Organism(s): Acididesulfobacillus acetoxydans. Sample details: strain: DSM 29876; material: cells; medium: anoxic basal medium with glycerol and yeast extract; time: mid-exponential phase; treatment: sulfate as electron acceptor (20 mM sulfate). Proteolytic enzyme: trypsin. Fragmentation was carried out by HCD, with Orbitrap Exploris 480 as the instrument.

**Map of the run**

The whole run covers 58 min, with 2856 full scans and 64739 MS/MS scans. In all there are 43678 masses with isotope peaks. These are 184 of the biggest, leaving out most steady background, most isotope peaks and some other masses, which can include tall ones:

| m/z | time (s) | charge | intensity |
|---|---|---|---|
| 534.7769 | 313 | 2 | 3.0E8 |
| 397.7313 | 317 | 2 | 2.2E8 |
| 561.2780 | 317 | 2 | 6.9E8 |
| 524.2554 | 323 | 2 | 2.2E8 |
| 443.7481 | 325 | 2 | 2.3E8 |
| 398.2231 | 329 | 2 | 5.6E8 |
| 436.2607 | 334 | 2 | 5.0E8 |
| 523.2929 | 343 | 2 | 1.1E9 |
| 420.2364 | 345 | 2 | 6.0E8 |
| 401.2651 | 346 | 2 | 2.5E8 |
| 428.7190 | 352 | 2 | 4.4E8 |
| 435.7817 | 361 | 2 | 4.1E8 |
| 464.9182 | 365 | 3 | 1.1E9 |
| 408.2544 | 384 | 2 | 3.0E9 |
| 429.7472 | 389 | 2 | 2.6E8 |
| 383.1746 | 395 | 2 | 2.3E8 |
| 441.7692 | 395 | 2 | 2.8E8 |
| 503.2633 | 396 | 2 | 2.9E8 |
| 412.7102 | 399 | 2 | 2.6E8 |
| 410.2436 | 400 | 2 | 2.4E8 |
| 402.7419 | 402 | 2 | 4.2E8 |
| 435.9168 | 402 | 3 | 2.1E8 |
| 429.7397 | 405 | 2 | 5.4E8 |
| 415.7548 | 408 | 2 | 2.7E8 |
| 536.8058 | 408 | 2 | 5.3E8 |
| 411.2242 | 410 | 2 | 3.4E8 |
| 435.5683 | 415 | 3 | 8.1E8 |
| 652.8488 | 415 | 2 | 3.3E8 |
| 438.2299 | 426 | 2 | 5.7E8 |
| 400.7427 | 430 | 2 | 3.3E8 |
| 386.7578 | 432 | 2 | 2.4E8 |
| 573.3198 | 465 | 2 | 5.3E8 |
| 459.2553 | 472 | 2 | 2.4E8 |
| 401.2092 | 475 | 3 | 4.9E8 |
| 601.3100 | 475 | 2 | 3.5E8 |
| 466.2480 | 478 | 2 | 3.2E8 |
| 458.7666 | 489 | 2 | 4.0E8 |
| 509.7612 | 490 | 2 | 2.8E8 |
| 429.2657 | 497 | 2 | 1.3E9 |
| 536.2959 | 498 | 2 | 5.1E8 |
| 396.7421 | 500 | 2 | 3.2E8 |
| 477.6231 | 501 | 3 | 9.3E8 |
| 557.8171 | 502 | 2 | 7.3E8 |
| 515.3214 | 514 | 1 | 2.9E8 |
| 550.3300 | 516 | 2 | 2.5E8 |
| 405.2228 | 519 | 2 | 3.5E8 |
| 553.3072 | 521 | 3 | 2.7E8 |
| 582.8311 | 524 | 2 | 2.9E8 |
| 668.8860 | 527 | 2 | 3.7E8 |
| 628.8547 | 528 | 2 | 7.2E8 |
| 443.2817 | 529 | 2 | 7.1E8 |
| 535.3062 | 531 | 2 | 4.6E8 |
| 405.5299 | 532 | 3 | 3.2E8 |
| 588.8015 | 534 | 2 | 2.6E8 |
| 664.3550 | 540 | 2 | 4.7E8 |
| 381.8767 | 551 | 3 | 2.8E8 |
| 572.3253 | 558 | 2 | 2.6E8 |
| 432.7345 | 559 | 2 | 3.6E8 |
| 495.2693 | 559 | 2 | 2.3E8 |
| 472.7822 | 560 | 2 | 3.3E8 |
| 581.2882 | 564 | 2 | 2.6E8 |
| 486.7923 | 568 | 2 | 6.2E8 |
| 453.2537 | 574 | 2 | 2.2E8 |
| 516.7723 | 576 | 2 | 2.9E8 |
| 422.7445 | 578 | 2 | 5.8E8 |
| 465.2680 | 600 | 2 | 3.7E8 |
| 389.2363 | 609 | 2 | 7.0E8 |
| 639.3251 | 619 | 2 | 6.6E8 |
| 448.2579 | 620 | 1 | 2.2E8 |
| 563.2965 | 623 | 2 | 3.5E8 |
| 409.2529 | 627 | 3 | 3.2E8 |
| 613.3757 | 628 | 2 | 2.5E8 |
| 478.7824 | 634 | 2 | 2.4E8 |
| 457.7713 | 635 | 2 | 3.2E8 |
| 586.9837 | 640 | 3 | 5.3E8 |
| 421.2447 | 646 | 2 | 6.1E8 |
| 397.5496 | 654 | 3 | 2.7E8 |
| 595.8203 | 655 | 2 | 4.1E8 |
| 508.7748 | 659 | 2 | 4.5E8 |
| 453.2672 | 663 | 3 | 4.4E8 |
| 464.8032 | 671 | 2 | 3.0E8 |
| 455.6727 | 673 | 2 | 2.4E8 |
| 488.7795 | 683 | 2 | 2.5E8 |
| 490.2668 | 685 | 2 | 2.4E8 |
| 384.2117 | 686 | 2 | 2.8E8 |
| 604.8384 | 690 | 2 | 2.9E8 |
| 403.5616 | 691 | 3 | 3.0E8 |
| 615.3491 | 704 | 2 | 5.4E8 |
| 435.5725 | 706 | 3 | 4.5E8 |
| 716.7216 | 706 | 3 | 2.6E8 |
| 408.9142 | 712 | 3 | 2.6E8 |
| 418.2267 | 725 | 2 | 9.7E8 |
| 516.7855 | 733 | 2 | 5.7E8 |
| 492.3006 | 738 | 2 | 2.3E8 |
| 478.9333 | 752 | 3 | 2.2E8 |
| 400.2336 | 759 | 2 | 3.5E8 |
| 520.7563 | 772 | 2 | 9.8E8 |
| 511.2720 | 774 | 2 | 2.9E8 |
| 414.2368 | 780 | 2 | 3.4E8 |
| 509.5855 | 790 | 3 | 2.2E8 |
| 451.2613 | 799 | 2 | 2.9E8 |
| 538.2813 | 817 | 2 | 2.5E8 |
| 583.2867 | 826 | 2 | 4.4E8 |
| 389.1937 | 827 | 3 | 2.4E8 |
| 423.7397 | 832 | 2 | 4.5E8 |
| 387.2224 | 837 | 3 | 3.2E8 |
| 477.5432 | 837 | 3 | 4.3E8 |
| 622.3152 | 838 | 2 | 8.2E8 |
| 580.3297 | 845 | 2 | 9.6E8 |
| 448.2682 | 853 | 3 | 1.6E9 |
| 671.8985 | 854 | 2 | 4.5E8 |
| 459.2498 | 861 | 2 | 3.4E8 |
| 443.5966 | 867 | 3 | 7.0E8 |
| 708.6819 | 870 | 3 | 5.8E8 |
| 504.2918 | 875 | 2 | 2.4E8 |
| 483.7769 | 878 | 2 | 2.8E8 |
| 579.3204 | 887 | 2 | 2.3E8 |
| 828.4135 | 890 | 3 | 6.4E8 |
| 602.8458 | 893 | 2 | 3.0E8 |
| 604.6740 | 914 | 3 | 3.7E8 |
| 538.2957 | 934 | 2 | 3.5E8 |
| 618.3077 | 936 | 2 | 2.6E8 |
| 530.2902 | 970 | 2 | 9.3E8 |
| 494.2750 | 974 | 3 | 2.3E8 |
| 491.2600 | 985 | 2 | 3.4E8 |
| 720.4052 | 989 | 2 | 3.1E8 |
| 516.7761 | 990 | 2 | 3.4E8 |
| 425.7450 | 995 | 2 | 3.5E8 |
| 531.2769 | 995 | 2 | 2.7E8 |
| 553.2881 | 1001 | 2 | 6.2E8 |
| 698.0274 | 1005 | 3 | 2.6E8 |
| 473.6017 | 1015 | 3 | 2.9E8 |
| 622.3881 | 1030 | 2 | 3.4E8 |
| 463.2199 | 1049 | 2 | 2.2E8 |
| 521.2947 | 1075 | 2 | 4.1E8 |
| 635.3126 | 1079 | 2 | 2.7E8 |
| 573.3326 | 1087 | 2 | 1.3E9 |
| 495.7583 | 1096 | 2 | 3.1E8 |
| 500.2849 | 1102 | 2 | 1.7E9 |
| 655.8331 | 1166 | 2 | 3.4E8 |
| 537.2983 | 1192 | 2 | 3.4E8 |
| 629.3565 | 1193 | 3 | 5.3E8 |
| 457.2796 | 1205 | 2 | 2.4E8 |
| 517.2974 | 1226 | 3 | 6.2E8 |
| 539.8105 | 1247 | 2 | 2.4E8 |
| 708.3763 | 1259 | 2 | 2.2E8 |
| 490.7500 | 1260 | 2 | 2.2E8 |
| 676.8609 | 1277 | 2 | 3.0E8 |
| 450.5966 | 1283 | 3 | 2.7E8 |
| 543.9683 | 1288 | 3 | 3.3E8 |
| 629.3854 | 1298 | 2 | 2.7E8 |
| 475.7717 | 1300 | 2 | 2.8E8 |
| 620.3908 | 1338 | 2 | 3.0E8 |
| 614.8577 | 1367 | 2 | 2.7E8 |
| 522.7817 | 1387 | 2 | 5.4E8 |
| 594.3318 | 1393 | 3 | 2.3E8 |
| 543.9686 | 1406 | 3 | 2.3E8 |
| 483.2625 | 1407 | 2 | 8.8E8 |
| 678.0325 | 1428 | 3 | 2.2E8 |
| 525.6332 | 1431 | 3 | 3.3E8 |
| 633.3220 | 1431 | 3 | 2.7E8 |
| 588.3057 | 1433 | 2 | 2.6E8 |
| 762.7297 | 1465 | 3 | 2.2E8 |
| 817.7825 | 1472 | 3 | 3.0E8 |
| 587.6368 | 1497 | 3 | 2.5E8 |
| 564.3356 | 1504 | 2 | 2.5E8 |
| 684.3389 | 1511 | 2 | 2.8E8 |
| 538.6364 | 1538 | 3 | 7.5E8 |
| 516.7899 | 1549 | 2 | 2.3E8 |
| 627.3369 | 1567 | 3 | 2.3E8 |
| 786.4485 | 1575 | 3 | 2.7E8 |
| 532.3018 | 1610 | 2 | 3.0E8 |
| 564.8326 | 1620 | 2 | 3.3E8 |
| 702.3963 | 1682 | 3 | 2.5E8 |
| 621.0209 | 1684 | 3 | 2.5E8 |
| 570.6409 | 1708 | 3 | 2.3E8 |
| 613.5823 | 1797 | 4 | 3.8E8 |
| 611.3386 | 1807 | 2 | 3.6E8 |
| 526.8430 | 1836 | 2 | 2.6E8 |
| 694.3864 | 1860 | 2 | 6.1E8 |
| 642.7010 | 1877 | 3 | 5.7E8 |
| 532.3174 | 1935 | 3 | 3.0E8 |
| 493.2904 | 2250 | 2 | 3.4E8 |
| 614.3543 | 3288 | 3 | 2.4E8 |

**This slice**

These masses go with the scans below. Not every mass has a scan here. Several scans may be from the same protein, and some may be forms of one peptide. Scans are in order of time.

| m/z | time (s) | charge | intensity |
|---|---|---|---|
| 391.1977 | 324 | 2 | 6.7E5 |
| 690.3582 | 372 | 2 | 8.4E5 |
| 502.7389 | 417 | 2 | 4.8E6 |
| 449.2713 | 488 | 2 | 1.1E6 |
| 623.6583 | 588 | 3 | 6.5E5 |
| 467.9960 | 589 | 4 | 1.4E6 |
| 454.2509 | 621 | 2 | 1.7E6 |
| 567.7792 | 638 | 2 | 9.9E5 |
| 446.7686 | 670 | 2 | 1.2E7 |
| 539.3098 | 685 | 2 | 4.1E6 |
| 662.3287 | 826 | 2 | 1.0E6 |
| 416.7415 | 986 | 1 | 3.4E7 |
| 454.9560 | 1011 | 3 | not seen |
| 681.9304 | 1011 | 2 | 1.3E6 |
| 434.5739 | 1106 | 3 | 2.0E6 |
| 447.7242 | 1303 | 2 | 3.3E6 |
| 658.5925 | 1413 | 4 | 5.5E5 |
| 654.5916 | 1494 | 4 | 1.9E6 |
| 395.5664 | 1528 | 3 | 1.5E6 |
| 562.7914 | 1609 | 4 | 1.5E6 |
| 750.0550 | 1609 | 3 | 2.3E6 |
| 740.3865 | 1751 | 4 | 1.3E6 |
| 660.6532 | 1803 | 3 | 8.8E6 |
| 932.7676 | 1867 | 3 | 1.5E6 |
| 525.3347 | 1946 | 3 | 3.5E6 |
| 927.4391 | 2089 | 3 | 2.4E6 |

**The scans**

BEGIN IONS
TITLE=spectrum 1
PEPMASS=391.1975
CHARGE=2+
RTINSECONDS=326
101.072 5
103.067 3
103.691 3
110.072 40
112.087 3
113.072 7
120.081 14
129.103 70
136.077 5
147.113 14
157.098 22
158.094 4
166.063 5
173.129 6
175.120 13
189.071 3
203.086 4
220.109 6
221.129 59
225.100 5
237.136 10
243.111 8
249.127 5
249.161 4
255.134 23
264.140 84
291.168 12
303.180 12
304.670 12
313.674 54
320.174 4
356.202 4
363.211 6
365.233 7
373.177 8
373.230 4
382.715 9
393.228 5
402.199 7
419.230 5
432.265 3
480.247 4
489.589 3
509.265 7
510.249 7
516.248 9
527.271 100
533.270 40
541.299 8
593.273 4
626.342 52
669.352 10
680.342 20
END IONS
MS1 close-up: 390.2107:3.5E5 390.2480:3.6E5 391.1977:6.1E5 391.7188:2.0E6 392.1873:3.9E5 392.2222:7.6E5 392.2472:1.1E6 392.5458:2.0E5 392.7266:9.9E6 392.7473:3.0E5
Peak assignments: {"129.10": "y1-H2O", "221.13": "a2", "533.27": "y5", "680.34": "y6", "147.11": "y1", "120.08": "imm F", "291.17": "y3", "516.25": "y5-NH3", "402.20": "y4-NH3", "249.13": "b2", "419.23": "y4", "101.07": "imm Q"}
Assignment: TFNQGSK
Estimated probability: 99%
Next best: none close
From: 4-hydroxybenzoate decarboxylase subunit C (DEACI_2493, A0A8S0WPC2)

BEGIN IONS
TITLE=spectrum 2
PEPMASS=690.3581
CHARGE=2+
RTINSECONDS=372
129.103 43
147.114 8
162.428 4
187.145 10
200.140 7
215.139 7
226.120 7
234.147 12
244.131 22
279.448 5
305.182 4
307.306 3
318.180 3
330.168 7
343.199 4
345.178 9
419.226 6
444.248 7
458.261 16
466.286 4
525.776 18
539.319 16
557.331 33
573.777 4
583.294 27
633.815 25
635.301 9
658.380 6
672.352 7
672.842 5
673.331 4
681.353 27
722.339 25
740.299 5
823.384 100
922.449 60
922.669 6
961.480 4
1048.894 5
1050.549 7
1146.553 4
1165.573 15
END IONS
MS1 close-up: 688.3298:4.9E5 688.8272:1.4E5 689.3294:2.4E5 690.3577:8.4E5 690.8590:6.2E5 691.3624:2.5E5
Peak assignments: {"823.38": "y8", "922.45": "y9", "129.10": "y1-H2O", "557.33": "b5", "583.29": "y11++", "681.35": "parent-H2O++", "633.82": "y12++", "722.34": "y7", "244.13": "int. DK", "525.78": "y10++", "458.26": "b4", "539.32": "b5-H2O", "1165.57": "y11", "234.15": "y2", "187.15": "a2", "345.18": "int. TDK", "635.30": "y6", "147.11": "y1", "1050.55": "y10", "215.14": "b2", "444.25": "int. TDKV", "330.17": "b3", "658.38": "b6", "419.23": "y4", "343.20": "int. DKV", "305.18": "y3", "1146.55": "b11", "961.48": "b9", "573.78": "b11++"}
Assignment: LTDKVTSSENASK
Estimated probability: 99%
Next best: none close
From: serine-type D-Ala-D-Ala carboxypeptidase (DEACI_2545, A0A8S0XY66)

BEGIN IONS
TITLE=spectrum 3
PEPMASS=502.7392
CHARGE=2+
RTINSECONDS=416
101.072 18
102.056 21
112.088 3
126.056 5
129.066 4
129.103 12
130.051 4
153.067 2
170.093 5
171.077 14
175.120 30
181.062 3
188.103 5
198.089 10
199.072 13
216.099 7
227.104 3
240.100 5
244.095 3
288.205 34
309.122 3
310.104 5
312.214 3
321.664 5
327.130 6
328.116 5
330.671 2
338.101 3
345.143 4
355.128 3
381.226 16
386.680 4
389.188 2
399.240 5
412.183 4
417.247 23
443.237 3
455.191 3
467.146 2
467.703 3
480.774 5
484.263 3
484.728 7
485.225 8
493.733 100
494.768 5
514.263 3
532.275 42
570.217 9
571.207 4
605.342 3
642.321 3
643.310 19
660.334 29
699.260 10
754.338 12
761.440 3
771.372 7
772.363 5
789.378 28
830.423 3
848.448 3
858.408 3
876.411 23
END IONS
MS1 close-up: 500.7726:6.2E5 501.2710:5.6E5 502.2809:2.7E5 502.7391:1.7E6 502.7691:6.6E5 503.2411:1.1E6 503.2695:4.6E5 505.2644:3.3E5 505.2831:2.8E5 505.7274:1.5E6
Peak assignments: {"493.73": "parent-H2O++", "532.28": "y4", "288.21": "y2", "175.12": "y1", "660.33": "y5", "789.38": "y6", "417.25": "y3", "876.41": "y7", "102.06": "imm E", "643.31": "y5-NH3", "101.07": "a1", "199.07": "b2-NH3", "198.09": "b2-H2O", "699.26": "b6-H2O", "570.22": "b5-H2O", "216.10": "b2", "771.37": "y6-H2O", "327.13": "b3-H2O", "328.12": "b3-NH3", "188.10": "a2", "321.66": "y5-H2O++", "399.24": "y3-H2O", "345.14": "b3", "571.21": "b5-NH3", "386.68": "y6-NH3++", "642.32": "y5-H2O", "858.41": "y7-H2O", "514.26": "y4-H2O", "244.10": "int. QD", "455.19": "b4-H2O", "112.09": "imm R-NH3", "330.67": "y5++"}
Assignment: QSEQDEIR
Estimated probability: 99%
Next best: none close
From: HTH domain of SpoOJ/ParA/ParB/RepB protein (DEACI_0271, A0A8S0Y1M2)

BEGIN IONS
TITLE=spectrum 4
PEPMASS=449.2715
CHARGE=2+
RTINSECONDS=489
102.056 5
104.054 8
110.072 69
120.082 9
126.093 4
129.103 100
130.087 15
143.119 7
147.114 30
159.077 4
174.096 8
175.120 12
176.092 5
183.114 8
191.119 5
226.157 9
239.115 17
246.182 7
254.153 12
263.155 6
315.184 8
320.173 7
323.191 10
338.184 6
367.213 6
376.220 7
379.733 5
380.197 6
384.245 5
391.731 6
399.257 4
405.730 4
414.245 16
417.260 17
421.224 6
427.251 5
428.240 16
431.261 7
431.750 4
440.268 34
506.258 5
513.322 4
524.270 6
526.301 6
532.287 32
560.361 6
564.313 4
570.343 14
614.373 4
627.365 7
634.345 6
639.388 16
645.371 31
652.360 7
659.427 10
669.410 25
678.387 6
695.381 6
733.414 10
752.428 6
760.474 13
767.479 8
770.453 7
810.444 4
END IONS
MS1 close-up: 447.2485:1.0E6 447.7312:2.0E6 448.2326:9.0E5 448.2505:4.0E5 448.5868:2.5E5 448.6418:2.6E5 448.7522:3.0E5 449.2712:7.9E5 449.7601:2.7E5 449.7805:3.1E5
Peak assignments: {"129.10": "y1-H2O", "110.07": "imm H", "440.27": "parent-H2O++", "147.11": "y1", "239.12": "b2", "130.09": "y1-NH3", "760.47": "y6", "733.41": "b6-H2O", "659.43": "y5", "652.36": "b5", "320.17": "b3-H2O", "246.18": "y2", "376.22": "b6++", "560.36": "y4", "634.35": "b5-H2O", "338.18": "b3", "367.21": "b6-H2O++", "524.27": "b4", "506.26": "b4-H2O", "513.32": "int. VWKV"}
Assignment: HTVWKVK
Estimated probability: 99%
Next best: none close
From: HTH domain of SpoOJ/ParA/ParB/RepB protein (DEACI_0271, A0A8S0Y1M2)

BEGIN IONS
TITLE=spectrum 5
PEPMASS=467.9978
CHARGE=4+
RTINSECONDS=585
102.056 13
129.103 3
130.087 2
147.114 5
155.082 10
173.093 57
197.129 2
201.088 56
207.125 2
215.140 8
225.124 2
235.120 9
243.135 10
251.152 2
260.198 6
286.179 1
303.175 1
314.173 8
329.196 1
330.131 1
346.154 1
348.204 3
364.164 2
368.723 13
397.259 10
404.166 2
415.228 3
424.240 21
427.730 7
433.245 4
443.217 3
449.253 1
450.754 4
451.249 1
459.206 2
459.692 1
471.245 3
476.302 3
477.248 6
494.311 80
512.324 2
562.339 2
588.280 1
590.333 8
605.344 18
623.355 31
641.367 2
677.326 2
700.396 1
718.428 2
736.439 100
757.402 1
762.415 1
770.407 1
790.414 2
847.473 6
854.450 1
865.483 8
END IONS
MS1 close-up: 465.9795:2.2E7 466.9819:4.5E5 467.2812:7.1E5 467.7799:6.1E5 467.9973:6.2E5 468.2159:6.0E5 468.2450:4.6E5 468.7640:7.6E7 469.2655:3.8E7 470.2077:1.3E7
Peak assignments: {"494.31": "b4-H2O", "623.36": "b5-H2O", "102.06": "imm E", "427.73": "y8++", "471.25": "y9++", "641.37": "b5", "512.32": "b4", "329.20": "y3", "854.45": "y8", "770.41": "b6", "757.40": "y7"}
Assignment: LRLEEESASPGENKPGR
Estimated probability: 90%
Next best: none close
From: Alpha-methylacyl-CoA racemase (DEACI_1947, A0A8S0VWW0)
Further peaks fit a co-eluting peptide: AEIEPHLK, charge 2, m/z 468.76; its peaks: y1 147.11, b2 201.09, y2 260.20, b3 314.17, y3 397.26, b4 443.22, b6 677.33, y6 736.44, b7 790.41, y7 865.48

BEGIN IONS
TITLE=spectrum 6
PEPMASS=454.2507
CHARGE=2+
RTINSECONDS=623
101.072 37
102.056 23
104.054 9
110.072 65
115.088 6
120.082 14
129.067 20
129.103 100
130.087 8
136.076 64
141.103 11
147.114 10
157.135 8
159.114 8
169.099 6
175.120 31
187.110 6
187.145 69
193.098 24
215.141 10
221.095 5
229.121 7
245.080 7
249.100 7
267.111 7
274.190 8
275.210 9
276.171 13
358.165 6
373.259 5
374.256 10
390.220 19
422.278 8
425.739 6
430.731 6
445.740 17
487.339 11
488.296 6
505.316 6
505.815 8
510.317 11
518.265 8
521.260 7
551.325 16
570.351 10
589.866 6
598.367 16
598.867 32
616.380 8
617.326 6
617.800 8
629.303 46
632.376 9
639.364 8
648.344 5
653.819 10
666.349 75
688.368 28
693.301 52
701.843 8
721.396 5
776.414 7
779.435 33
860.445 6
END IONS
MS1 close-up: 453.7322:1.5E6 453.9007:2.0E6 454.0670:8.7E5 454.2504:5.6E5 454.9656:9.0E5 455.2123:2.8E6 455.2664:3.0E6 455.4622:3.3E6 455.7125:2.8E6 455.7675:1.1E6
Peak assignments: {"129.10": "y1-H2O", "666.35": "y5", "101.07": "a2", "779.44": "y6", "102.06": "imm E", "129.07": "b2", "390.22": "y6++", "445.74": "parent-NH3++", "551.33": "y4", "120.08": "imm F", "147.11": "y1", "275.21": "y2", "130.09": "y1-NH3", "422.28": "y3", "425.74": "y7++", "358.17": "int. IDE", "648.34": "y5-H2O"}
Assignment: GAIDEFKK
Estimated probability: 99%
Next best: none close
From: Periplasmic binding protein domain (DEACI_2058, A0A8S0WFV9)

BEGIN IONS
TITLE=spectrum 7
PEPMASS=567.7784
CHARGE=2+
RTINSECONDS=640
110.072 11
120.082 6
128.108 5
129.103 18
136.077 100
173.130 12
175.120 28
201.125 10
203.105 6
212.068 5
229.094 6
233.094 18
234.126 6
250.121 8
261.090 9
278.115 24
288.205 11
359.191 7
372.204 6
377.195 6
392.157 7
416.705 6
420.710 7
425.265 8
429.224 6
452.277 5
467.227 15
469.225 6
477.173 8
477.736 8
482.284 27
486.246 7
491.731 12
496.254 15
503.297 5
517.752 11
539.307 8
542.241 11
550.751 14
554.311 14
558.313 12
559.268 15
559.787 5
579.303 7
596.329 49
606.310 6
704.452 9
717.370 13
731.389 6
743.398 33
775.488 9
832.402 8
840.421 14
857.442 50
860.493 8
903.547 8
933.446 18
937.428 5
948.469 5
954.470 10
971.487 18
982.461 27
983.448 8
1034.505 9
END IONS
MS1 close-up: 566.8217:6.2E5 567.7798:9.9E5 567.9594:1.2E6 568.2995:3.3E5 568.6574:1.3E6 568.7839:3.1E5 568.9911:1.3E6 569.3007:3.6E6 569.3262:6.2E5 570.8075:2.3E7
Peak assignments: {"136.08": "imm Y", "857.44": "y7", "596.33": "y5", "743.40": "y6", "175.12": "y1", "482.28": "y4", "278.12": "b2", "971.49": "y8", "559.27": "parent-NH3++", "840.42": "y7-NH3", "110.07": "imm H", "288.21": "y2", "261.09": "b2-NH3", "477.74": "y8-NH3++", "250.12": "a2", "425.27": "y3", "392.16": "b3", "486.25": "y8++", "420.71": "y7-NH3++", "579.30": "y5-NH3", "229.09": "int. NN", "372.20": "y6++", "120.08": "imm F", "429.22": "y7++"}
Assignment: YNNFNGHLR
Estimated probability: 99%
Next best: none close
From: Fe-S oxidoreductase (DEACI_1333, A0A8S0X4B5)

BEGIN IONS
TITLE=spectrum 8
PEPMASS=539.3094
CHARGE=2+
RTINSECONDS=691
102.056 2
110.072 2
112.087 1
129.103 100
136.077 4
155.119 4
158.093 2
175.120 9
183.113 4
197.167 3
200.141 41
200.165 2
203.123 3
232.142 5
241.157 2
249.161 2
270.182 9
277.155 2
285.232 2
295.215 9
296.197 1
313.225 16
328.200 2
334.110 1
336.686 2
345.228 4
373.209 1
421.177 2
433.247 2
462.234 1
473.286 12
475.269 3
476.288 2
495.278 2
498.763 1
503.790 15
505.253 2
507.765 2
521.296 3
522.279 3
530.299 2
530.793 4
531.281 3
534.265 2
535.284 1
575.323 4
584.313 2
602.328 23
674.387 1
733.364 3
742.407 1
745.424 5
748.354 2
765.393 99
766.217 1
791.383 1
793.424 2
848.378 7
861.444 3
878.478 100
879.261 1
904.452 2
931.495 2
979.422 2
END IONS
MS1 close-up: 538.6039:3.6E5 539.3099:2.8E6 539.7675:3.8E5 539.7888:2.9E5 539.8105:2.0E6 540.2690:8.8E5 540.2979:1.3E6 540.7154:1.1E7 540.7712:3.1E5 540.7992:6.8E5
Peak assignments: {"878.48": "y7", "765.39": "y6", "200.14": "b2", "602.33": "y5", "313.23": "b3", "503.79": "y8++", "473.29": "y4", "295.22": "b3-H2O", "175.12": "y1", "232.14": "y2", "183.11": "b2-NH3", "530.79": "parent-NH3++", "345.23": "y3", "136.08": "imm Y", "861.44": "y7-NH3", "249.16": "int. IY-CO", "476.29": "b4", "102.06": "imm E", "495.28": "y8-NH3++", "285.23": "a3", "158.09": "y1-NH3", "584.31": "y5-H2O", "277.16": "int. IY", "421.18": "int. YEQ", "530.30": "parent-H2O++", "328.20": "y3-NH3", "296.20": "b3-NH3", "112.09": "imm R-NH3"}
Assignment: AKIYEQIGR
Estimated probability: 99%
Next best: none close
From: serine-type D-Ala-D-Ala carboxypeptidase (DEACI_2545, A0A8S0XY66)

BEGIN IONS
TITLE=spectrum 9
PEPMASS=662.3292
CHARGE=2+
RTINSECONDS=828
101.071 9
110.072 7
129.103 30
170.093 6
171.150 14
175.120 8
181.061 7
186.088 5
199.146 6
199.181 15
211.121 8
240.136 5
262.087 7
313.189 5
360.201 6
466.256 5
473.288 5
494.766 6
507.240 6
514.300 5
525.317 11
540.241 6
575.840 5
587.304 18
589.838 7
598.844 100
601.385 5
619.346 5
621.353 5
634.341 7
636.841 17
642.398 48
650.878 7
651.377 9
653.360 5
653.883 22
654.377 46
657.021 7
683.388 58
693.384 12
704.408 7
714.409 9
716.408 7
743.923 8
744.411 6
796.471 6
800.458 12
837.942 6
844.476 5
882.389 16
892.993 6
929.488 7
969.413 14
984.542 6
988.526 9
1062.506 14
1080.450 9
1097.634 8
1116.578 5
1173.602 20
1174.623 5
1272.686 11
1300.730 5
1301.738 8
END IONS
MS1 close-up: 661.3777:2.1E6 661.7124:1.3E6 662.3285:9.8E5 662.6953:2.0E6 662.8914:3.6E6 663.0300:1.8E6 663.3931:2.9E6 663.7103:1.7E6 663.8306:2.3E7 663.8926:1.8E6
Peak assignments: {"129.10": "y1-H2O", "882.39": "y8", "199.18": "a2", "969.41": "y9", "1062.51": "b10", "1080.45": "y10-NH3", "101.07": "imm Q", "507.24": "y5", "540.24": "y10-H2O++"}
Assignment: IIQSPYDGTSDK
Estimated probability: 90%
Next best: none close
From: Periplasmic binding protein domain (DEACI_2058, A0A8S0WFV9)

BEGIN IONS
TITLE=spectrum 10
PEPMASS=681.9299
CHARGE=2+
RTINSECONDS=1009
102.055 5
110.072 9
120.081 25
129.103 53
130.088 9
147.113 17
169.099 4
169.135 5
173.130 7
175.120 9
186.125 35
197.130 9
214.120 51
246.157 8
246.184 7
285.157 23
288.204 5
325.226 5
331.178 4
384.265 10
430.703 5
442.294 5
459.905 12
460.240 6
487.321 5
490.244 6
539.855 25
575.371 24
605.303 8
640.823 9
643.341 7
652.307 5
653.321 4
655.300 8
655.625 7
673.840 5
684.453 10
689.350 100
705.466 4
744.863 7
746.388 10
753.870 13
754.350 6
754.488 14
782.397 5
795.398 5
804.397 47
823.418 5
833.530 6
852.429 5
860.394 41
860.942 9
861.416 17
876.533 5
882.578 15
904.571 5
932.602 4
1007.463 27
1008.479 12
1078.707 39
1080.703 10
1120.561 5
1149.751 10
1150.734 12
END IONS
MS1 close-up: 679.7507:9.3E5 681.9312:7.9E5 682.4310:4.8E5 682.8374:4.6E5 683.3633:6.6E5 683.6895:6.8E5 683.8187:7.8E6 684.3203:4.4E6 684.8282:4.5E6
Peak assignments: {"129.10": "y1-H2O", "214.12": "b2", "1078.71": "y10", "186.13": "a2", "539.86": "y10++", "575.37": "y11++", "285.16": "b3", "147.11": "y1", "882.58": "y8", "754.49": "y7", "1149.75": "y11", "130.09": "y1-NH3", "246.18": "y2", "325.23": "int. PVK", "876.53": "b9", "487.32": "y4"}
Assignment: NVAPVKAPVLQVK
Estimated probability: 99%
Next best: none close
From: 4-hydroxybenzoate decarboxylase subunit C (DEACI_2493, A0A8S0WPC2)

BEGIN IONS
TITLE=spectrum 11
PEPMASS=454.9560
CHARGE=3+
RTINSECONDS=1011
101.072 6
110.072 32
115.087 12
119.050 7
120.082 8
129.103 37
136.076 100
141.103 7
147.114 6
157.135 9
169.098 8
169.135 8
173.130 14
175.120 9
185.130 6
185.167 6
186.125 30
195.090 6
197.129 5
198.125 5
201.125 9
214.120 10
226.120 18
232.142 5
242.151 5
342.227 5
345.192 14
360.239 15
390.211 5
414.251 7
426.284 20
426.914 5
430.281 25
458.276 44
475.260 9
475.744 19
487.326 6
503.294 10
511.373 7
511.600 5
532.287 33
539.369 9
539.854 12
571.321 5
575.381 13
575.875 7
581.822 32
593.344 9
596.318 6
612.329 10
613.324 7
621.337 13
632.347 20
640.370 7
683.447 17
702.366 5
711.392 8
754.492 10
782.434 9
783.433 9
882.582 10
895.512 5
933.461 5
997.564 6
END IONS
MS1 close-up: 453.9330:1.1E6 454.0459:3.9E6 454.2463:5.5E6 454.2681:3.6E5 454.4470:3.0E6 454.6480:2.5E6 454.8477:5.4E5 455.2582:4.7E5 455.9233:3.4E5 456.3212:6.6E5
The same neutral mass as scan 10, in a different charge state and at about the same time. Recurring here: scan 10's b2, y1, y4, y7, y8, y10++ and y11++.
Peak assignments: {"129.10": "y1-H2O", "186.13": "a2", "683.45": "y6", "575.38": "y11++", "539.85": "y10++", "214.12": "b2", "754.49": "y7", "882.58": "y8", "147.11": "y1", "101.07": "imm Q", "487.33": "y4", "342.23": "y6++"}
Assignment: NVAPVKAPVLQVK
Estimated probability: 90%
Next best: none close
From: 4-hydroxybenzoate decarboxylase subunit C (DEACI_2493, A0A8S0WPC2)
Further peaks fit a co-eluting peptide: RSTIYPQMVGHTIAVHDGRK, charge 5, m/z 454.05; its peaks: b3 345.19, y3 360.24, b4 458.28, y5 612.33, b5 621.34, y6 711.39, y7 782.43, y8 895.51

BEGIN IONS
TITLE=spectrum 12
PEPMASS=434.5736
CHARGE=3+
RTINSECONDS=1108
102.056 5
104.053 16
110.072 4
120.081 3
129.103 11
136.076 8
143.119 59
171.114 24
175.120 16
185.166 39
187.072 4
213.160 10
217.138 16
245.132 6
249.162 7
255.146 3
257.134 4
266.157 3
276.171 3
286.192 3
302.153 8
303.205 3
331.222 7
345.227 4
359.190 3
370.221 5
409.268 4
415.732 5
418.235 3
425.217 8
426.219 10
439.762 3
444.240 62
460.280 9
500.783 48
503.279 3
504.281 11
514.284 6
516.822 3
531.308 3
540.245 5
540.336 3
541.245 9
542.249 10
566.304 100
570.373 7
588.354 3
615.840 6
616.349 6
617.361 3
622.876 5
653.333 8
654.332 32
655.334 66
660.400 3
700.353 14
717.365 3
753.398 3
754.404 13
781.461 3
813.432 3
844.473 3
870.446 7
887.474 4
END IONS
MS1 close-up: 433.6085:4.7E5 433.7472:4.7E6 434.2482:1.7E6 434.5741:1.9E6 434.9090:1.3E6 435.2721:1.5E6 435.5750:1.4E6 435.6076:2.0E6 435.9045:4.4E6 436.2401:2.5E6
Peak assignments: {"566.30": "y10++", "444.24": "y8++", "143.12": "a2", "500.78": "y9++", "171.11": "b2", "217.14": "int. ML-CO", "175.12": "y1", "104.05": "imm M", "302.15": "b3", "870.45": "y8-NH3", "331.22": "y2", "615.84": "y11++", "245.13": "int. ML", "514.28": "y4-NH3", "102.06": "imm E", "415.73": "y7++", "887.47": "y8", "187.07": "int. GE", "753.40": "b8-H2O", "531.31": "y4", "266.16": "y4++", "359.19": "y6++", "717.37": "y6", "813.43": "y7-NH3"}
Assignment: AVMLGLGEAERR
Estimated probability: 99%
Next best: none close
From: 4-hydroxybenzoate decarboxylase subunit C (DEACI_2493, A0A8S0WPC2)

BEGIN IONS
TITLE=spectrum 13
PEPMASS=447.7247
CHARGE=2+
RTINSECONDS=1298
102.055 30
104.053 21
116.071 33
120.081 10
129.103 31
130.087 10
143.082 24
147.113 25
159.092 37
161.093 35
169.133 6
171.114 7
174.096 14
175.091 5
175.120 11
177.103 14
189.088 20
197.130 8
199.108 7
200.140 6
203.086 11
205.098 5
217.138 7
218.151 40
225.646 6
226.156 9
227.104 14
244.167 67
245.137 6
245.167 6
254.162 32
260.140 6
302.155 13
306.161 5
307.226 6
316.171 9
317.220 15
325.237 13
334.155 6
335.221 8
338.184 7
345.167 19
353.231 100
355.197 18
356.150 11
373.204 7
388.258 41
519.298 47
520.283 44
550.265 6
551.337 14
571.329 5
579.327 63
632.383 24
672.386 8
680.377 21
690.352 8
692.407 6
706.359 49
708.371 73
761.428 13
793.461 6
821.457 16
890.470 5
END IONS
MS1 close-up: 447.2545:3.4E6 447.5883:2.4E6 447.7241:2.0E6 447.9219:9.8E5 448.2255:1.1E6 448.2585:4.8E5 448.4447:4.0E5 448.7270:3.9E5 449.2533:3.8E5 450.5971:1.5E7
Peak assignments: {"244.17": "y2", "706.36": "y5", "520.28": "y4", "159.09": "imm W", "161.09": "a2", "129.10": "y1-H2O", "102.06": "imm E", "147.11": "y1", "189.09": "b2", "345.17": "y5-NH3++", "355.20": "y3-H2O", "130.09": "y1-NH3", "120.08": "imm F", "226.16": "y2-H2O"}
Assignment: STWFEPK
Estimated probability: 99%
Next best: none close
From: HTH domain of SpoOJ/ParA/ParB/RepB protein (DEACI_0271, A0A8S0Y1M2)
Further peaks fit a co-eluting peptide: RPVPEELMAVAK, charge 3, m/z 447.25; its peaks: y2 218.15, b2 254.16, y3 317.22, b3 353.23, y4 388.26, y5 519.30, b5 579.33, y6 632.38, b6 708.37, y7 761.43, b7 821.46, y8 890.47

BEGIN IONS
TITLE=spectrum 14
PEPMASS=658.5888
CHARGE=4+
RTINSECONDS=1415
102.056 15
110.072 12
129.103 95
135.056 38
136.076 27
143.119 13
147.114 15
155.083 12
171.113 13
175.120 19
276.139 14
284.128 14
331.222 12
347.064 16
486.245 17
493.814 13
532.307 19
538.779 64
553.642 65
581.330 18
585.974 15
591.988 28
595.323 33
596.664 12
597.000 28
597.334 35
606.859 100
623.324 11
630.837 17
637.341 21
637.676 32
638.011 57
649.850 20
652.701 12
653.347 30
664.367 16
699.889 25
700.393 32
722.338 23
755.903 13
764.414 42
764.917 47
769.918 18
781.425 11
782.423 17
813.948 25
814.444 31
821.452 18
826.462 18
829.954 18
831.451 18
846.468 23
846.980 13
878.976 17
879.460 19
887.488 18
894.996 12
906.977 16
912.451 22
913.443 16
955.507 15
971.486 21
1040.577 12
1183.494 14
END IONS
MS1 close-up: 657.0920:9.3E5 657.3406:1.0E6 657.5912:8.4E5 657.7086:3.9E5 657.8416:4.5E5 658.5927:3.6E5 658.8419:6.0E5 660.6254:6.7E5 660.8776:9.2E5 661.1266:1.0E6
Peak assignments: {"606.86": "y10++", "638.01": "y17+++ 2nd isotope", "764.92": "y13++ isotope", "764.41": "y13++", "700.39": "y12++ isotope", "637.68": "y17+++ isotope", "814.44": "y14++ isotope", "136.08": "imm Y", "813.95": "y14++", "699.89": "y12++", "722.34": "b5", "637.34": "y17+++", "175.12": "y1", "906.98": "y16++", "664.37": "y11++", "955.51": "y17++", "102.06": "imm E", "284.13": "int. PGE", "276.14": "b2", "493.81": "y8++", "755.90": "y13-NH3++", "331.22": "y2"}
Assignment: M[Oxidation]KPWYPGEVEADPETVKLVDRR
Estimated probability: 99%
Next best: none close
From: 4-hydroxybenzoate decarboxylase subunit C (DEACI_2493, A0A8S0WPC2)

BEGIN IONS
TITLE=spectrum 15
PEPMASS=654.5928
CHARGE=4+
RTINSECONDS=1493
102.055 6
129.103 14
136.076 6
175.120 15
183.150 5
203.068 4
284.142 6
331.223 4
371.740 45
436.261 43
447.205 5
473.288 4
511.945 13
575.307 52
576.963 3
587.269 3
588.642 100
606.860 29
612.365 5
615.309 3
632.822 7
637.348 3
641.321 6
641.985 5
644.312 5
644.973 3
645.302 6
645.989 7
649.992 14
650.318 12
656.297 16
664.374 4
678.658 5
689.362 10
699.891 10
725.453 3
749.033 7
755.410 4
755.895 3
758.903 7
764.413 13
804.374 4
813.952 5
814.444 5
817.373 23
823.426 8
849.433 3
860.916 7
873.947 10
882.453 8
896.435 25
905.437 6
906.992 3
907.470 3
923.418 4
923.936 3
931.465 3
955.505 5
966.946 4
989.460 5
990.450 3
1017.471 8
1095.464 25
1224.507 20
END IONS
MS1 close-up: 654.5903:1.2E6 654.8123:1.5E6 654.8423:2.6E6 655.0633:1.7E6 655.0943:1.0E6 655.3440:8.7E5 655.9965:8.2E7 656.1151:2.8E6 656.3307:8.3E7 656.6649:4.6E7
Compared with scan 14, this peptide measures about 15.98 Da lighter. The peaks in common include scan 14's y10++, y11++, y12++, y13++, y14++, y16++, y17++ and y17+++.
Peak assignments: {"606.86": "y10++", "175.12": "y1", "764.41": "y13++", "699.89": "y12++", "136.08": "imm Y", "102.06": "imm E", "989.46": "b8", "813.95": "y14++", "955.51": "y17++", "331.22": "y2", "755.41": "y13-H2O++", "664.37": "y11++", "755.90": "y13-NH3++", "637.35": "y17+++", "906.99": "y16++"}
Assignment: MKPWYPGEVEADPETVKLVDRR
Estimated probability: 90%
Next best: none close
From: 4-hydroxybenzoate decarboxylase subunit C (DEACI_2493, A0A8S0WPC2)

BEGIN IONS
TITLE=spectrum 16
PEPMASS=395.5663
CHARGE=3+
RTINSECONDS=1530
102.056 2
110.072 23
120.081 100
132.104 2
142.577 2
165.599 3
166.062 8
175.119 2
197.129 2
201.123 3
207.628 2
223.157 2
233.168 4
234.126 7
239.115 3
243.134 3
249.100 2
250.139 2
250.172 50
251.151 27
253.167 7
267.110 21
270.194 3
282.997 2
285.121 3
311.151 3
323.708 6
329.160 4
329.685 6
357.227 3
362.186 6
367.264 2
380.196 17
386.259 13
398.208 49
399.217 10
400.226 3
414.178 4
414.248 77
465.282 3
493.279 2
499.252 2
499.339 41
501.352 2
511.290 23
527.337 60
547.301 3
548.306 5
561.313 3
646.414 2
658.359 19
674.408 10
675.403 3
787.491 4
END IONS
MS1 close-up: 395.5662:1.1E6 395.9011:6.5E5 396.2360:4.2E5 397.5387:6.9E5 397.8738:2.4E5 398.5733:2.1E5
Peak assignments: {"120.08": "imm F", "414.25": "b4", "527.34": "b5", "398.21": "y3", "499.34": "a5", "251.15": "int. IH", "511.29": "y4", "110.07": "imm H", "267.11": "int. HE", "658.36": "y5", "380.20": "y3-H2O", "674.41": "b6", "253.17": "b2-NH3", "329.69": "y5++", "787.49": "b7", "270.19": "b2", "243.13": "y2-H2O", "239.12": "int. HE-CO", "357.23": "b3", "102.06": "imm E", "207.63": "b4++", "493.28": "y4-H2O", "223.16": "int. IH-CO", "249.10": "int. HE-H2O", "132.10": "y1"}
Assignment: LRSGLFIHEI
Estimated probability: 99%
Next best: none close
From: HTH domain of SpoOJ/ParA/ParB/RepB protein (DEACI_0271, A0A8S0Y1M2)

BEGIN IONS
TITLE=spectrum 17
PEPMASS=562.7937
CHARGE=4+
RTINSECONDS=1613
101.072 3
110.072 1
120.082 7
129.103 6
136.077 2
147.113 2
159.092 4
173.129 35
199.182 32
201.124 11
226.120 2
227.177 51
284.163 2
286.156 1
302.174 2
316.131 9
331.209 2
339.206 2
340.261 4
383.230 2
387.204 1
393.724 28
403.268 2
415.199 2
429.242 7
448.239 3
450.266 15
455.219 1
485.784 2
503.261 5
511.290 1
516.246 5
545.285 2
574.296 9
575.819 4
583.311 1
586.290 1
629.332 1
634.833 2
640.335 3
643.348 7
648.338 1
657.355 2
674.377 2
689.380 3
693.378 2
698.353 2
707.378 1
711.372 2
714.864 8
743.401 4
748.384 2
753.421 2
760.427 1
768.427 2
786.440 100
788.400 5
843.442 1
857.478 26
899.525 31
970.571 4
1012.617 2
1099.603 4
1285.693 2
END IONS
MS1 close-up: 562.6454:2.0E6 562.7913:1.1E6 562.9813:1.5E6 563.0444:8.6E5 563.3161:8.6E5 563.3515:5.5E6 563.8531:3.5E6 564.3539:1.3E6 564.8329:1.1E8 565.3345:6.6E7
Peak assignments: {"574.30": "y6", "714.86": "b13++", "120.08": "imm F", "788.40": "b14++", "503.26": "y5", "575.82": "b11++", "640.34": "b6-NH3", "136.08": "imm Y", "331.21": "y3", "657.36": "b12++", "648.34": "b12-H2O++", "843.44": "b8"}
Assignment: AVDRSKGEPPLYDFVAGDGVR
Estimated probability: 90%
Next best: none close
From: HTH domain of SpoOJ/ParA/ParB/RepB protein (DEACI_0271, A0A8S0Y1M2)
Further peaks fit a co-eluting peptide: TVTVWEIPEEVKQK, charge 3, m/z 562.65; its peaks: y1 147.11, b2 201.12, b3 302.17, y3 403.27, y6 760.43, y7 857.48, y9 1099.60, y10 1285.69

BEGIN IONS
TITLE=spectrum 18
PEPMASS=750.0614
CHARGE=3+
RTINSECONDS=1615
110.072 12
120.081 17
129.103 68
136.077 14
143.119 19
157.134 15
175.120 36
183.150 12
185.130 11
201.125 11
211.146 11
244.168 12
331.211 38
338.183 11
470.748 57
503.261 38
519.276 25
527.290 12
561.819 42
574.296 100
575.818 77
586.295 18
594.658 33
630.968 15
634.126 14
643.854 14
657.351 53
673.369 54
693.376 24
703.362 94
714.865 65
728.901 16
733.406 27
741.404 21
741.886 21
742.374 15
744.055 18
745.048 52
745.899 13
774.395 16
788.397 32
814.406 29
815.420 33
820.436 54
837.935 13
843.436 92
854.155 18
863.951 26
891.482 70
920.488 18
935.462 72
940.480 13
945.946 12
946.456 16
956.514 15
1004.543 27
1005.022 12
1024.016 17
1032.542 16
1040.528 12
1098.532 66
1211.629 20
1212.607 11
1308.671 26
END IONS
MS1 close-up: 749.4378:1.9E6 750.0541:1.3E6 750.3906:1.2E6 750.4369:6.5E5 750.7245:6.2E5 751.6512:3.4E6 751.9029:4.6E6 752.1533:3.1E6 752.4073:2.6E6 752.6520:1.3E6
Same neutral mass as scan 17, in a different charge state and at about the same time. Recurring here: that scan's b8, b11++, b12++, b13++, b14++, y3, y5 and y6.
Peak assignments: {"574.30": "y6", "703.36": "y13++", "843.44": "b8", "575.82": "b11++", "935.46": "y9", "1098.53": "y10", "714.87": "b13++", "470.75": "b9++", "673.37": "y7", "820.44": "y8", "657.35": "b12++", "503.26": "y5", "331.21": "y3", "175.12": "y1", "788.40": "b14++", "1308.67": "y12", "519.28": "b10++", "143.12": "a2", "586.30": "int. PPLYD", "744.06": "parent-H2O+++", "120.08": "imm F", "136.08": "imm Y", "940.48": "b9", "837.94": "b15++", "183.15": "int. PL-CO", "211.15": "int. PL"}
Assignment: AVDRSKGEPPLYDFVAGDGVR
Estimated probability: 90%
Next best: none close
From: HTH domain of SpoOJ/ParA/ParB/RepB protein (DEACI_0271, A0A8S0Y1M2)

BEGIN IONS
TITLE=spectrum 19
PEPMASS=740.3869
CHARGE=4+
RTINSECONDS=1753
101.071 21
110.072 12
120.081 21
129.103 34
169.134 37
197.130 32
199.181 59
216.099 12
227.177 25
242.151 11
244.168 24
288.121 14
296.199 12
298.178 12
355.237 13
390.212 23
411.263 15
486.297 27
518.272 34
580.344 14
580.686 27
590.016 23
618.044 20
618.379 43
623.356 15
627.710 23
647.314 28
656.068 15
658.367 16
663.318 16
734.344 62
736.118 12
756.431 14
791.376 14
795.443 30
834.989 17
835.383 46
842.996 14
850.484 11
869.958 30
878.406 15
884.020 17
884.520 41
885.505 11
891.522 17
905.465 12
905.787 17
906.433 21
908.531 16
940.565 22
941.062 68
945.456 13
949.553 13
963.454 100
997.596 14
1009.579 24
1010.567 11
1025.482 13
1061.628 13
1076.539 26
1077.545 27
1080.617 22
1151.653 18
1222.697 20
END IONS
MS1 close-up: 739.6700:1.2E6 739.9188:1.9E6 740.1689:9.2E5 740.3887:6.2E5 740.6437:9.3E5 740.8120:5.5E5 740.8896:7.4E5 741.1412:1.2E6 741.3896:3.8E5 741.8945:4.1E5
Peak assignments: {"199.18": "a2", "129.10": "y1-H2O", "795.44": "y7", "486.30": "y4", "227.18": "b2", "1009.58": "y9", "1080.62": "y10", "120.08": "imm F", "101.07": "imm Q", "1222.70": "y12", "1151.65": "y11", "908.53": "y8", "623.36": "y5", "355.24": "b3", "110.07": "imm H", "242.15": "int. VAA"}
Assignment: IIQSPYDGTSDKAFNVAAATITAHPEIK
Estimated probability: 90%
Next best: none close
From: Periplasmic binding protein domain (DEACI_2058, A0A8S0WFV9)
Further peaks fit a co-eluting peptide: PVTLVKERFPSKVGEVILGATSEQGGTR, charge 4, m/z 739.67; its peaks: b2 197.13, b3 298.18, y4 390.21, b4 411.26, y5 518.27, y6 647.31, y9 906.43, y10 963.45, y11 1076.54

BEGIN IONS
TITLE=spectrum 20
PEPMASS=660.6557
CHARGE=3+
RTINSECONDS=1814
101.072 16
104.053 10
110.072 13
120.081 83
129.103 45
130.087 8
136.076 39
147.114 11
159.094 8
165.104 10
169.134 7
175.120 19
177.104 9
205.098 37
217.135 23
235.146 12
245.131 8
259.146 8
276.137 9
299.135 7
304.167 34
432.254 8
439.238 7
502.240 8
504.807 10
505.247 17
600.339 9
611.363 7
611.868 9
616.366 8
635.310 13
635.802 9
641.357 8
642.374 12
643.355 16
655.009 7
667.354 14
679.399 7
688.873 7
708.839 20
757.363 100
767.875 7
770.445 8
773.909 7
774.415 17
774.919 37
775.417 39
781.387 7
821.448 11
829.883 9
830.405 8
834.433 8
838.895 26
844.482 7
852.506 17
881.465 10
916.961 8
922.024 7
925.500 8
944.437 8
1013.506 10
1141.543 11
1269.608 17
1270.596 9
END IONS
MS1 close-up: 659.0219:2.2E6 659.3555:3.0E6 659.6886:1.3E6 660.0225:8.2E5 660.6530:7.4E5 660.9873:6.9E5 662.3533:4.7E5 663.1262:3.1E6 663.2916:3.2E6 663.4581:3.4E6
Peak assignments: {"757.36": "y13++", "120.08": "imm F", "129.10": "y1-H2O", "136.08": "imm Y", "205.10": "b2", "304.17": "b3", "838.90": "y14++", "217.14": "int. PF-CO", "708.84": "y12++", "1269.61": "y11", "667.35": "y5", "635.31": "y11++", "1141.54": "y9", "147.11": "y1", "881.47": "y7", "104.05": "imm M", "829.88": "y14-H2O++", "276.14": "int. FGA", "177.10": "a2", "245.13": "int. PF", "130.09": "y1-NH3"}
Assignment: FGVYPFGAEMVDRSNYK
Estimated probability: 99%
Next best: none close
From: Periplasmic binding protein domain (DEACI_2058, A0A8S0WFV9)

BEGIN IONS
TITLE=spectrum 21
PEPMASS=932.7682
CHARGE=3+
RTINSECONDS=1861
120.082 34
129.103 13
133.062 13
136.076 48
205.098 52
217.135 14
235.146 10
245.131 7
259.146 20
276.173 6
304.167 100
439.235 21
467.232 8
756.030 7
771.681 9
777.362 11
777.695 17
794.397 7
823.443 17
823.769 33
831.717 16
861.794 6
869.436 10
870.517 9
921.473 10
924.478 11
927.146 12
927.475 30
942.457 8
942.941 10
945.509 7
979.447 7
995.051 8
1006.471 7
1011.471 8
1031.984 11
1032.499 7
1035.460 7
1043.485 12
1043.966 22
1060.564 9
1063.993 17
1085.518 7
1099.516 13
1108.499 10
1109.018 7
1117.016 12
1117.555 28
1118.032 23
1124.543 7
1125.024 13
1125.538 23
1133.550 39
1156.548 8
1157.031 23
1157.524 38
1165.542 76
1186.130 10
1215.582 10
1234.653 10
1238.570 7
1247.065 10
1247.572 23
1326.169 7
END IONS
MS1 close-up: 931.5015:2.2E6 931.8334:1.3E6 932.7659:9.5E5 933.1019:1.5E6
Peak assignments: {"304.17": "b3", "1165.54": "y21++", "205.10": "b2", "136.08": "imm Y", "1157.52": "y21-NH3++ isotope", "120.08": "imm F", "1157.03": "y21-NH3++", "1247.57": "y22++ isotope", "439.24": "a4", "831.72": "y22+++", "133.06": "y1", "1043.49": "y19++", "1117.02": "y20++", "1247.07": "y22++", "467.23": "b4", "1011.47": "y19-CH4SO++", "1156.55": "y21-H2O++", "1238.57": "y22-NH3++", "979.45": "y17++", "276.17": "a3"}
Assignment: FGVYPFGAEMVDRSNYKQIM[Oxidation]GADAN
Estimated probability: 45%
Next best: FGVYPFGAEM[Oxidation]VDRSNYKQIMGADAN [45%]
The fragments leave the site open.
From: Periplasmic binding protein domain (DEACI_2058, A0A8S0WFV9)

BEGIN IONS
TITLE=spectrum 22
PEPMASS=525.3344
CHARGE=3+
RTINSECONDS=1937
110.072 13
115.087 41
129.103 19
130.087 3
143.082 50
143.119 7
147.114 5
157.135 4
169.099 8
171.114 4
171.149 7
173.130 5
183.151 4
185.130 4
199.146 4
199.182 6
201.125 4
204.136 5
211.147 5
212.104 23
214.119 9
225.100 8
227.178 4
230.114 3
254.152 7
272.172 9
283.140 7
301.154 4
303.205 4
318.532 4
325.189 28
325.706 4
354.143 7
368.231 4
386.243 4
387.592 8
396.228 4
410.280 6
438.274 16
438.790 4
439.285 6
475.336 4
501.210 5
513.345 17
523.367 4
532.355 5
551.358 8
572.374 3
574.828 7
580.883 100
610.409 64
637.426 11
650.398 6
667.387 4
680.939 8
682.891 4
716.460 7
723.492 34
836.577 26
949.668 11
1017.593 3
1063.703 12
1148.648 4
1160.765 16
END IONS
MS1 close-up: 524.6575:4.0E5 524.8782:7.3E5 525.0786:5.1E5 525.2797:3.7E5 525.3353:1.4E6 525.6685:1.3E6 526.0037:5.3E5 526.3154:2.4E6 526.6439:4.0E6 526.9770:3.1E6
Peak assignments: {"580.88": "y10++", "610.41": "y5", "143.08": "b2", "115.09": "a2", "723.49": "y6", "325.19": "int. LPN", "836.58": "y7", "212.10": "int. PN", "1160.77": "y10", "438.27": "int. LPNL", "1063.70": "y9", "949.67": "y8", "637.43": "y11++", "272.17": "y2", "214.12": "b3", "551.36": "int. PNLLL", "680.94": "y12++", "283.14": "b4-H2O", "716.46": "y13++", "410.28": "y7-NH3++", "199.18": "int. LL-CO", "532.36": "y9++", "211.15": "int. LP", "173.13": "int. SL-CO", "396.23": "b5-H2O", "227.18": "int. LL", "301.15": "b4", "368.23": "y3-NH3", "201.13": "int. SL", "475.34": "y8++", "183.15": "int. LP-CO", "230.11": "int. AAS", "572.37": "y10-NH3++"}
Assignment: AAASLPNLLLPKLPR
Estimated probability: 99%
Next best: none close
From: 4-hydroxybenzoate decarboxylase subunit C (DEACI_2493, A0A8S0WPC2)

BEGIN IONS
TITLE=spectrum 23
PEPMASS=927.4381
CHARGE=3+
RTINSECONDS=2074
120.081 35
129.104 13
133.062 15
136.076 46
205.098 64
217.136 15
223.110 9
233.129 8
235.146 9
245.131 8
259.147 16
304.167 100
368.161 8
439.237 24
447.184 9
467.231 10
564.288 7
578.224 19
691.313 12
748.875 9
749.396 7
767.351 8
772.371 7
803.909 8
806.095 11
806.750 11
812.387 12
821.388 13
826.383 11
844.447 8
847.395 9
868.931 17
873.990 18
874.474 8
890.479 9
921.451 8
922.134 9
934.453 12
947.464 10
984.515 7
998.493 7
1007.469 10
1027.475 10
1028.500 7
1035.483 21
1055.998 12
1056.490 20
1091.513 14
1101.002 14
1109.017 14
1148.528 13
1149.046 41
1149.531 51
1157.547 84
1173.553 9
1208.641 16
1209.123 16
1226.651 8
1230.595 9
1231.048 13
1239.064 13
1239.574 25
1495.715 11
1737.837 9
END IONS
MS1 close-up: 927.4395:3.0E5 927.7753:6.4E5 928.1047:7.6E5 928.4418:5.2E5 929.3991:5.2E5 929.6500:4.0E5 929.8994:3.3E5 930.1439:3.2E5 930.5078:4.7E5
Against scan 20, this peptide measures about 800.35 Da heavier. Recurring here: that scan's b2 and b3. Shifted by that mass, divided by the ion's charge: scan 20's y1 to 947.46 (y9 here), y11++ to 1035.48 (y19++ here), y12++ to 1109.02 (y20++ here), y13++ to 1157.55 (y21++ here), y14++ to 1239.06 (y22++ here).
Peak assignments: {"304.17": "b3", "1157.55": "y21++", "205.10": "b2", "136.08": "imm Y", "120.08": "imm F", "1239.57": "y22++ isotope", "439.24": "a4", "1035.48": "y19++", "578.22": "y6", "217.14": "int. PF-CO", "133.06": "y1", "1109.02": "y20++", "1239.06": "y22++", "821.39": "b8-H2O", "1148.53": "y21-H2O++", "691.31": "y7", "826.38": "y22+++", "947.46": "y9", "467.23": "b4", "447.18": "y5", "245.13": "int. PF", "564.29": "b5"}
Assignment: FGVYPFGAEMVDRSNYKQIMGADAN
Estimated probability: 90%
Next best: none close
From: Periplasmic binding protein domain (DEACI_2058, A0A8S0WFV9)

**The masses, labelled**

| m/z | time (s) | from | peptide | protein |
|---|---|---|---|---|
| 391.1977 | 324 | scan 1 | TFNQGSK | 4-hydroxybenzoate decarboxylase subunit C (A0A8S0WPC2) |
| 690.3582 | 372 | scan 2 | LTDKVTSSENASK | serine-type D-Ala-D-Ala carboxypeptidase (A0A8S0XY66) |
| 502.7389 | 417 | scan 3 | QSEQDEIR | HTH domain of SpoOJ/ParA/ParB/RepB protein (A0A8S0Y1M2) |
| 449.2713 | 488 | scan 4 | HTVWKVK | HTH domain of SpoOJ/ParA/ParB/RepB protein (A0A8S0Y1M2) |
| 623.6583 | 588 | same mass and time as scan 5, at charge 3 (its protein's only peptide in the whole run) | LRLEEESASPGENKPGR | Alpha-methylacyl-CoA racemase (A0A8S0VWW0) (rests on one peptide) |
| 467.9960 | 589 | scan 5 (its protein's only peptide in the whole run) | LRLEEESASPGENKPGR | Alpha-methylacyl-CoA racemase (A0A8S0VWW0) (rests on one peptide) |
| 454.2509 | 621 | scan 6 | GAIDEFKK | Periplasmic binding protein domain (A0A8S0WFV9) |
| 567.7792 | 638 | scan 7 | YNNFNGHLR | Fe-S oxidoreductase (A0A8S0X4B5) |
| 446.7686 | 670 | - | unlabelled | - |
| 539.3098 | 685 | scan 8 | AKIYEQIGR | serine-type D-Ala-D-Ala carboxypeptidase (A0A8S0XY66) |
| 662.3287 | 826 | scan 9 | IIQSPYDGTSDK | Periplasmic binding protein domain (A0A8S0WFV9) |
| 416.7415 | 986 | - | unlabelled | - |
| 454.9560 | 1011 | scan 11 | NVAPVKAPVLQVK | 4-hydroxybenzoate decarboxylase subunit C (A0A8S0WPC2) |
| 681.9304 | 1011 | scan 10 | NVAPVKAPVLQVK | 4-hydroxybenzoate decarboxylase subunit C (A0A8S0WPC2) |
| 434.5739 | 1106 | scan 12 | AVMLGLGEAERR | 4-hydroxybenzoate decarboxylase subunit C (A0A8S0WPC2) |
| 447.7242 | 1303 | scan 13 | STWFEPK | HTH domain of SpoOJ/ParA/ParB/RepB protein (A0A8S0Y1M2) |
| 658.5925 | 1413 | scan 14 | M[Oxidation]KPWYPGEVEADPETVKLVDRR | 4-hydroxybenzoate decarboxylase subunit C (A0A8S0WPC2) |
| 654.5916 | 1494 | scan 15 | MKPWYPGEVEADPETVKLVDRR | 4-hydroxybenzoate decarboxylase subunit C (A0A8S0WPC2) |
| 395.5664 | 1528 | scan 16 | LRSGLFIHEI | HTH domain of SpoOJ/ParA/ParB/RepB protein (A0A8S0Y1M2) |
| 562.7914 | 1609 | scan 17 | AVDRSKGEPPLYDFVAGDGVR | HTH domain of SpoOJ/ParA/ParB/RepB protein (A0A8S0Y1M2) |
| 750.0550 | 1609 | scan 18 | AVDRSKGEPPLYDFVAGDGVR | HTH domain of SpoOJ/ParA/ParB/RepB protein (A0A8S0Y1M2) |
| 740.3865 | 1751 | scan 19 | IIQSPYDGTSDKAFNVAAATITAHPEIK | Periplasmic binding protein domain (A0A8S0WFV9) |
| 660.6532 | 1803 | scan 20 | FGVYPFGAEMVDRSNYK | Periplasmic binding protein domain (A0A8S0WFV9) |
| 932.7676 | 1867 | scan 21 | FGVYPFGAEMVDRSNYKQIM[Oxidation]GADAN (site uncertain) | Periplasmic binding protein domain (A0A8S0WFV9) |
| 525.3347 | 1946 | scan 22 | AAASLPNLLLPKLPR | 4-hydroxybenzoate decarboxylase subunit C (A0A8S0WPC2) |
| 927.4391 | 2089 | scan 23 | FGVYPFGAEMVDRSNYKQIMGADAN | Periplasmic binding protein domain (A0A8S0WFV9) |

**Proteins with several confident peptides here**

- Scans 1, 10, 11, 12, 14, 15 and 22: 5 peptides of 4-hydroxybenzoate decarboxylase subunit C (DEACI_2493, A0A8S0WPC2). These scans cover residues 84-98, 116-128, 433-451 and 562-583 of its 595 residues.
- Scans 2 and 8: 2 peptides of serine-type D-Ala-D-Ala carboxypeptidase (DEACI_2545, A0A8S0XY66). These scans cover residues 83-95 and 366-374 of its 382 residues.
- Scans 3, 4, 13, 16, 17 and 18: 5 peptides of HTH domain of SpoOJ/ParA/ParB/RepB protein (DEACI_0271, A0A8S0Y1M2). These scans cover residues 170-197, 199-206 and 405-421 of its 421 residues.
- Scans 6, 9, 19, 20, 21 and 23: 5 peptides of Periplasmic binding protein domain (DEACI_2058, A0A8S0WFV9). These scans cover residues 193-200, 210-237 and 326-350 of its 350 residues.